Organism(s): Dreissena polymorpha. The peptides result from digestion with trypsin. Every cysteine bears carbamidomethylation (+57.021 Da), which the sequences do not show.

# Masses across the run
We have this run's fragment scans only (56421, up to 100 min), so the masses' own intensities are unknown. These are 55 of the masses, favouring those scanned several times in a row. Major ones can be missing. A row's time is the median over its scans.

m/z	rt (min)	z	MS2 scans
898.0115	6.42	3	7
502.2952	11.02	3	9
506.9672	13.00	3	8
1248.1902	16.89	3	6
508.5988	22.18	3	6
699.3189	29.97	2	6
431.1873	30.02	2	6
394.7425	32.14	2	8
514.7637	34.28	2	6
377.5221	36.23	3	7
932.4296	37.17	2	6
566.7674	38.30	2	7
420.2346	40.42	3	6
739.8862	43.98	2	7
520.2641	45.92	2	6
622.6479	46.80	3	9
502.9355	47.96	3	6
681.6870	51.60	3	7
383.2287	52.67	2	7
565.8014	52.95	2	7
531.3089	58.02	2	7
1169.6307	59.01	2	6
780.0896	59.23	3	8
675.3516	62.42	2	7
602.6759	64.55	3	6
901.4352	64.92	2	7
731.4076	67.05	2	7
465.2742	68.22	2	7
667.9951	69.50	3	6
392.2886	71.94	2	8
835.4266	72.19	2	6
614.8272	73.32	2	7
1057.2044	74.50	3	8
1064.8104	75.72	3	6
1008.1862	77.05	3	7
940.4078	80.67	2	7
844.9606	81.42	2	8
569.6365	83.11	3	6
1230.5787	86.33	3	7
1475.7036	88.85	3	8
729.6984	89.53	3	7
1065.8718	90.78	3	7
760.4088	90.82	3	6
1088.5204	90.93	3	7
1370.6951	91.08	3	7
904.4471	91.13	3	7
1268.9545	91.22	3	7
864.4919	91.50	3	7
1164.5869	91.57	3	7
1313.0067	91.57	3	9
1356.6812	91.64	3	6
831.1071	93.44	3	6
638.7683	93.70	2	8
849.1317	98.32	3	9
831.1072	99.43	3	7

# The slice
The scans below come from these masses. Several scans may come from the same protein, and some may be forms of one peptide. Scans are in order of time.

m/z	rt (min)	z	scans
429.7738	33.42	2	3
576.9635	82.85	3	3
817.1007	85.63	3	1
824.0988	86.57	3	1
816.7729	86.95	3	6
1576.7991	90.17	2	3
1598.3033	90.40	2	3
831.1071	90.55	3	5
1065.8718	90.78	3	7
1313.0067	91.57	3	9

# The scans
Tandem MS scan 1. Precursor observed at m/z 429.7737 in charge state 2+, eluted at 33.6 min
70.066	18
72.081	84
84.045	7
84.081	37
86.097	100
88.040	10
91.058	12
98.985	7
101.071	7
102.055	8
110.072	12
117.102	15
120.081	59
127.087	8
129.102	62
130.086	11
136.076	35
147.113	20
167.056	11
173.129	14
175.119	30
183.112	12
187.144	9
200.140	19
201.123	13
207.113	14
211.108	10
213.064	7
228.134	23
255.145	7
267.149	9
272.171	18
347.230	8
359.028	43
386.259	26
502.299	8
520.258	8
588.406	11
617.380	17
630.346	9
Proposed peptides: not identified

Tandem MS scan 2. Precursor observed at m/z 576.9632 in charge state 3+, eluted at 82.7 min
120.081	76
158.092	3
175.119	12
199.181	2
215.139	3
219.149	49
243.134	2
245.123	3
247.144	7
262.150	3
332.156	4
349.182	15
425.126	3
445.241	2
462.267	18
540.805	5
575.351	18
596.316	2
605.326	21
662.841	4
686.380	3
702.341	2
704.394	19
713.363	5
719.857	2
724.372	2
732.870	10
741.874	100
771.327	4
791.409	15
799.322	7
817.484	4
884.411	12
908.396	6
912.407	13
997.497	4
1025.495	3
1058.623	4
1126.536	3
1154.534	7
Proposed peptides: {"FVGTDEGALIEILSSR with a sodium ion in place of a proton (+21.982 Da) (unlocalised)": "90%"}
Protein: Annexin (DPMN_098065, A0A9D4R6A9)
Identified fragments: [(741.874, "y14(2+)"), (120.081, "imm F"), (219.149, "a2"), (704.394, "y6"), (575.351, "y5"), (462.267, "y4"), (791.409, "y15(2+)"), (349.182, "y3"), (912.407, "b9"), (884.411, "a9"), (175.119, "y1"), (732.870, "y14-H2O(2+)"), (247.144, "b2"), (799.322, "b8"), (1154.534, "b11"), (713.363, "y13(2+)"), (771.327, "a8"), (662.841, "y12(2+)"), (997.497, "a10"), (1058.623, "y10"), (817.484, "y7"), (332.156, "y3-NH3"), (158.092, "y1-NH3"), (262.150, "y2"), (1025.495, "b10"), (686.380, "y6-H2O"), (1126.536, "a11"), (245.123, "y2-NH3"), (215.139, "int. IE-CO"), (425.126, "int. GTD(+21.98)E"), (243.134, "int. IE"), (445.241, "y4-NH3")]

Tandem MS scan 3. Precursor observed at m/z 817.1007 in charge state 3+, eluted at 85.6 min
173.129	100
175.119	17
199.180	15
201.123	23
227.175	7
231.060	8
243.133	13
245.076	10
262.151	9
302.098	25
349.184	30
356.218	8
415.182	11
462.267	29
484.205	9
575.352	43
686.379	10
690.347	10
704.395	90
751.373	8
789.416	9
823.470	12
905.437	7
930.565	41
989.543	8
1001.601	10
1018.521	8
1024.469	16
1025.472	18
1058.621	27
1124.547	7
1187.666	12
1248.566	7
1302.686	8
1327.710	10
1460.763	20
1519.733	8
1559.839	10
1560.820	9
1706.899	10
Relative to scan 2, this peptide measures about 720.41 Da heavier. Recurring here: scan 2's y1, y2, y3, y4, y5, y6 and y10. Shifted by that mass: that scan's b8 to 1519.733 (b15 here).
Proposed peptides: {"SIN(+0.98)DAIKFVGTDEGALIEILSSR": "90%"}
Protein: Annexin (DPMN_098065, A0A9D4R6A9)
Identified fragments: [(173.129, "a2"), (704.395, "y6"), (575.352, "y5"), (930.565, "y8"), (349.184, "y3"), (462.267, "y4"), (1058.621, "y10"), (302.098, "int. N(+0.98)DA"), (201.123, "b2"), (1460.763, "y14"), (175.119, "y1"), (199.180, "int. LI-CO"), (243.133, "int. IE"), (1187.666, "y11"), (415.182, "int. IN(+0.98)DA"), (1001.601, "y9"), (686.379, "y6-H2O"), (1559.839, "y15"), (245.076, "int. DE"), (1706.899, "y16"), (484.205, "b5-H2O"), (262.151, "y2"), (1519.733, "b15"), (356.218, "int. LIE"), (1302.686, "y12"), (231.060, "int. N(+0.98)D"), (227.175, "int. LI")]

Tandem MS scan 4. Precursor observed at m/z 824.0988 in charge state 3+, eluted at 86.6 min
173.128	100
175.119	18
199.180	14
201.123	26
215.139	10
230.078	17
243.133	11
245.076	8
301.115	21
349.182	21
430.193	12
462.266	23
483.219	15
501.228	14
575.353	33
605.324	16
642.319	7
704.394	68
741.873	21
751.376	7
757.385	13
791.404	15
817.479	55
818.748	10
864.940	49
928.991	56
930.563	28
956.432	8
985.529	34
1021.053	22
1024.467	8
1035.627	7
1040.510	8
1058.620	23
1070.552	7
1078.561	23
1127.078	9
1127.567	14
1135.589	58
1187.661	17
Against scan 2, the neutral mass is about 741.41 Da heavier. Recurring here: scan 2's y3, y4, y5, y6, y7, y10, y14(2+) and y15(2+).
Proposed peptides: {"SINDAIKFVGTDEGALIEILSSR with a sodium ion in place of a proton (+21.982 Da); the site is not settled": "90%"}
Protein: Annexin (DPMN_098065, A0A9D4R6A9)
Identified fragments: [(173.128, "a2"), (704.394, "y6"), (1135.589, "y21(2+)"), (928.991, "y17(2+)"), (817.479, "y7"), (864.940, "y16(2+)"), (985.529, "y18(2+)"), (575.353, "y5"), (930.563, "y8"), (201.123, "b2"), (462.266, "y4"), (1078.561, "y20(2+)"), (1058.620, "y10"), (1021.053, "y19(2+)"), (741.873, "y14(2+)"), (301.115, "int. NDA"), (349.182, "y3"), (175.119, "y1"), (230.078, "int. ND"), (1187.661, "y11"), (483.219, "b5-H2O"), (791.404, "y15(2+)"), (501.228, "b5"), (430.193, "b4"), (243.133, "int. IE"), (215.139, "int. IE-CO"), (1127.078, "y21-NH3(2+)"), (642.319, "b12(2+)")]

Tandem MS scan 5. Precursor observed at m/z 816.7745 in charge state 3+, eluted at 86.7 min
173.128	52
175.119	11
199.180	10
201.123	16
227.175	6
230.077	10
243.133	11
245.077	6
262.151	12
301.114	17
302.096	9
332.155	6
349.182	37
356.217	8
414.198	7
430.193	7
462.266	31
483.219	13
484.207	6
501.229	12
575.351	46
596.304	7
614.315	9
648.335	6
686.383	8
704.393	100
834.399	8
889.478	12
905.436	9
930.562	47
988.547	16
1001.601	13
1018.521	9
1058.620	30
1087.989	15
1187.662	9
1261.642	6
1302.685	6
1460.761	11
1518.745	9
Relative to scan 3, this peptide measures about 0.98 Da lighter. The peaks in common include scan 3's y5, y6, y8, y9, y10, y11, y12 and y14. Shifted by that mass: scan 3's b15 to 1518.745.
Proposed peptides: {"SINDAIKFVGTDEGALIEILSSR": "99%"}
Protein: Annexin (DPMN_098065, A0A9D4R6A9)
Identified fragments: [(704.393, "y6"), (173.128, "a2"), (930.562, "y8"), (575.351, "y5"), (349.182, "y3"), (462.266, "y4"), (1058.620, "y10"), (301.114, "int. NDA"), (988.547, "b9"), (201.123, "b2"), (1001.601, "y9"), (483.219, "b5-H2O"), (501.229, "b5"), (262.151, "y2"), (889.478, "b8"), (175.119, "y1"), (243.133, "int. IE"), (1460.761, "y14"), (230.077, "int. ND"), (199.180, "int. LI-CO"), (302.096, "int. DEG"), (1518.745, "b15"), (614.315, "b6"), (1187.662, "y11"), (356.217, "int. LIE"), (686.383, "y6-H2O"), (414.198, "int. INDA"), (596.304, "b6-H2O"), (430.193, "b4"), (245.077, "int. DE"), (484.207, "b5-NH3"), (332.155, "y3-NH3"), (1302.685, "y12"), (227.175, "int. LI"), (1261.642, "b12")]

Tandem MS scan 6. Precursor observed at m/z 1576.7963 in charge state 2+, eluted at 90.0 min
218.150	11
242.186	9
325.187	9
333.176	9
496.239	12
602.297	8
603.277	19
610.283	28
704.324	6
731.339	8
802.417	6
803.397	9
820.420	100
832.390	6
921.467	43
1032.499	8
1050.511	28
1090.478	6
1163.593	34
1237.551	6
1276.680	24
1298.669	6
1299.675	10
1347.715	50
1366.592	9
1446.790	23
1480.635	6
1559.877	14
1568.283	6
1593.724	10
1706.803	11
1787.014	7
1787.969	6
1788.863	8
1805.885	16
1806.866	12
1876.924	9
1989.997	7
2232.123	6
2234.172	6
Proposed peptides: {"AELKCETSGNFENLLVALLETPINYDAK": "99%"}
Protein: Annexin (DPMN_098065, A0A9D4R6A9)
Identified fragments: [(820.420, "y7"), (1347.715, "y12"), (921.467, "y8"), (1163.593, "y10"), (610.283, "y5"), (1050.511, "y9"), (1276.680, "y11"), (1446.790, "y13"), (603.277, "int. PINYD"), (1805.885, "b16"), (1559.877, "y14"), (496.239, "y4"), (218.150, "y2"), (1706.803, "b15"), (1593.724, "b14"), (325.187, "int. PIN"), (1876.924, "b17"), (803.397, "y7-NH3"), (1366.592, "b12"), (242.186, "int. LK"), (333.176, "y3"), (602.297, "b5"), (1032.499, "y9-H2O"), (1788.863, "b16-NH3"), (731.339, "b6"), (1989.997, "b18"), (1090.478, "b10"), (802.417, "y7-H2O"), (1480.635, "b13"), (832.390, "b7"), (2234.172, "y20"), (1568.283, "precursor-NH3(2+)"), (2232.123, "b20"), (1237.551, "b11")]

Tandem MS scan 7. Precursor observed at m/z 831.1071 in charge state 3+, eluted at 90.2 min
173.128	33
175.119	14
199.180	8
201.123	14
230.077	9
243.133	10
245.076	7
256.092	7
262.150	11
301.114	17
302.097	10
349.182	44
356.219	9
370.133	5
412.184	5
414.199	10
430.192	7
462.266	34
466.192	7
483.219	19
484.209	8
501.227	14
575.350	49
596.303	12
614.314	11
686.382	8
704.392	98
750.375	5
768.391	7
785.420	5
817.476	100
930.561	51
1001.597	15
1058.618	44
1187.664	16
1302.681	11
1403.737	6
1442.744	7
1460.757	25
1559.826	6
Against scan 5, this peptide measures about 43.00 Da heavier. Shared peaks include scan 5's y5, y6, y8, y9, y10, y11, y12 and y14.
Proposed peptides: {"SINDAIK(+43.01)FVGTDEGALIEILSSR": "90%"}
Protein: Annexin (DPMN_098065, A0A9D4R6A9)
Identified fragments: [(817.476, "y7"), (704.392, "y6"), (930.561, "y8"), (575.350, "y5"), (349.182, "y3"), (1058.618, "y10"), (462.266, "y4"), (173.128, "a2"), (1460.757, "y14"), (483.219, "b5-H2O"), (301.114, "int. NDA"), (1187.664, "y11"), (1001.597, "y9"), (501.227, "b5"), (175.119, "y1"), (201.123, "b2"), (596.303, "b6-H2O"), (262.150, "y2"), (1302.681, "y12"), (614.314, "b6"), (302.097, "int. DEG"), (414.199, "int. INDA"), (243.133, "int. IE"), (230.077, "int. ND"), (356.219, "int. LIE"), (686.382, "y6-H2O"), (1442.744, "y14-H2O"), (768.391, "b7-NH3"), (430.192, "b4"), (245.076, "int. DE"), (1403.737, "y13"), (1559.826, "y15"), (785.420, "b7"), (412.184, "b4-H2O")]

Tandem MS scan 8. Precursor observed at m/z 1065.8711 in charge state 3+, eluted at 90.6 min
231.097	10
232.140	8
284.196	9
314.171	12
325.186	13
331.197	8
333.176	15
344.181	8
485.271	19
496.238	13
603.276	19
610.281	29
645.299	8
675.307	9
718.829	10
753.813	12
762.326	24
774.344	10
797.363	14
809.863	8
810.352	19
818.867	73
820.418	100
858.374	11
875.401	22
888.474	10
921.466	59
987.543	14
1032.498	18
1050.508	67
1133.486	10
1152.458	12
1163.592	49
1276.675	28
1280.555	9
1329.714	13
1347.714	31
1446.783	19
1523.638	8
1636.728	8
Compared with scan 6, the neutral mass is about 43.01 Da heavier. Recurring here: scan 6's y5, y7, y8, y9, y10, y11, y12 and y13. Moved by the same mass: scan 6's b5 to 645.299, b6 to 774.344, b10 to 1133.486, b11 to 1280.555, b13 to 1523.638.
Proposed peptides: {"AELK(+43.01)CETSGNFENLLVALLETPINYDAK": "90%"}
Protein: Annexin (DPMN_098065, A0A9D4R6A9)
Identified fragments: [(820.418, "y7"), (818.867, "b14(2+)"), (1050.508, "y9"), (921.466, "y8"), (1163.592, "y10"), (1347.714, "y12"), (610.281, "y5"), (1276.675, "y11"), (762.326, "b13(2+)"), (810.352, "b14-NH3(2+)"), (485.271, "b4"), (603.276, "int. PINYD"), (1446.783, "y13"), (1032.498, "y9-H2O"), (333.176, "y3"), (496.238, "y4"), (325.186, "int. PIN"), (1329.714, "y12-H2O"), (753.813, "b13-NH3(2+)"), (314.171, "b3"), (774.344, "b6"), (1133.486, "b10"), (231.097, "int. ET"), (1280.555, "b11"), (284.196, "int. LVA"), (1636.728, "b14"), (344.181, "int. LET"), (809.863, "b14-H2O(2+)"), (1523.638, "b13"), (645.299, "b5")]

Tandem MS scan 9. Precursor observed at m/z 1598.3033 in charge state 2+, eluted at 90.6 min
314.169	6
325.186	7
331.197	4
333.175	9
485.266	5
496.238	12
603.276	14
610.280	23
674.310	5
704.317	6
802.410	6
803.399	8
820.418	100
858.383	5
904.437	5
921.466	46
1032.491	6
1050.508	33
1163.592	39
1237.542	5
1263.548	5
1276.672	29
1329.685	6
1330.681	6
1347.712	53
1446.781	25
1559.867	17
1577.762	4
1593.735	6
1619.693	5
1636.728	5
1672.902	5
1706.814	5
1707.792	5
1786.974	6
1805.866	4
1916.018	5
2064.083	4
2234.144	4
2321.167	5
The same neutral mass as scan 8, in a different charge state and at about the same time. Recurring here: scan 8's y5, y7, y8, y9, y10, y11, y12 and y13.
Proposed peptides: {"AELK(+43.01)CETSGNFENLLVALLETPINYDAK": "90%"}
Protein: Annexin (DPMN_098065, A0A9D4R6A9)
Identified fragments: [(820.418, "y7"), (1347.712, "y12"), (921.466, "y8"), (1163.592, "y10"), (1050.508, "y9"), (1276.672, "y11"), (1446.781, "y13"), (610.280, "y5"), (1559.867, "y14"), (603.276, "int. PINYD"), (496.238, "y4"), (333.175, "y3"), (803.399, "y7-NH3"), (325.186, "int. PIN"), (1330.681, "y12-NH3"), (314.169, "b3"), (1786.974, "y16"), (1032.491, "y9-H2O"), (1329.685, "y12-H2O"), (802.410, "y7-H2O"), (674.310, "int. PINYDA"), (1916.018, "y17"), (1619.693, "b14-NH3"), (1636.728, "b14"), (904.437, "y8-NH3"), (2321.167, "y21"), (1263.548, "b11-NH3"), (485.266, "b4"), (2234.144, "y20")]

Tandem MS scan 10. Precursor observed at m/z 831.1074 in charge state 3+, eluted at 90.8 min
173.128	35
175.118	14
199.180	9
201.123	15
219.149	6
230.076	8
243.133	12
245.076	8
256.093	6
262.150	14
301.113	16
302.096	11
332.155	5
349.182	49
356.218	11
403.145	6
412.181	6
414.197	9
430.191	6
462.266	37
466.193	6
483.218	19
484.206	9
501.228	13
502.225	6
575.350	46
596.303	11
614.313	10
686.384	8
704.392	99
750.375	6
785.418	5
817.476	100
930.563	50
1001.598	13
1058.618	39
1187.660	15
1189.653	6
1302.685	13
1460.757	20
Proposed peptides: no confident match

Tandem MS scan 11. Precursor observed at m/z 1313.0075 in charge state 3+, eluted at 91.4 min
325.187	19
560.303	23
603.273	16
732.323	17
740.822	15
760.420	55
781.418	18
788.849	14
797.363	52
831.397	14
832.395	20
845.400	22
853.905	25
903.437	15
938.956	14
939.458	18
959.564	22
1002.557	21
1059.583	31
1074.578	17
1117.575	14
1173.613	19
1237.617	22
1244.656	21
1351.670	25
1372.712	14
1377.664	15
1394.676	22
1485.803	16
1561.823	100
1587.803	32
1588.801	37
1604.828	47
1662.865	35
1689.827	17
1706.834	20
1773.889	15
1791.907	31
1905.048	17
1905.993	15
Proposed peptides: not identified

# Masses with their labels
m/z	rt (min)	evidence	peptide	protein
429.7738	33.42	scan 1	not assigned	-
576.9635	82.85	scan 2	FVGTDEGALIEILSSR plus a sodium ion in place of a proton (+21.982 Da), site not determined	Annexin (A0A9D4R6A9)
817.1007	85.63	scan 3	SIN(+0.98)DAIKFVGTDEGALIEILSSR	Annexin (A0A9D4R6A9)
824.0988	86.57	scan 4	SINDAIKFVGTDEGALIEILSSR, carrying a sodium ion in place of a proton (+21.982 Da) at an undetermined site	Annexin (A0A9D4R6A9)
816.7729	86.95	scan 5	SINDAIKFVGTDEGALIEILSSR	Annexin (A0A9D4R6A9)
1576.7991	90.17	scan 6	AELKCETSGNFENLLVALLETPINYDAK	Annexin (A0A9D4R6A9)
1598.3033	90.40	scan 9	AELK(+43.01)CETSGNFENLLVALLETPINYDAK	Annexin (A0A9D4R6A9)
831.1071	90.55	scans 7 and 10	SINDAIK(+43.01)FVGTDEGALIEILSSR	Annexin (A0A9D4R6A9)
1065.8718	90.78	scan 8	AELK(+43.01)CETSGNFENLLVALLETPINYDAK	Annexin (A0A9D4R6A9)
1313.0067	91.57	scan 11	not assigned	-

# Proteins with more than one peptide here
- Scans 2, 3, 4, 5, 6, 7, 8 and 9: 3 peptides of Annexin (DPMN_098065, A0A9D4R6A9). These scans cover residues 76-126 of its 328 residues.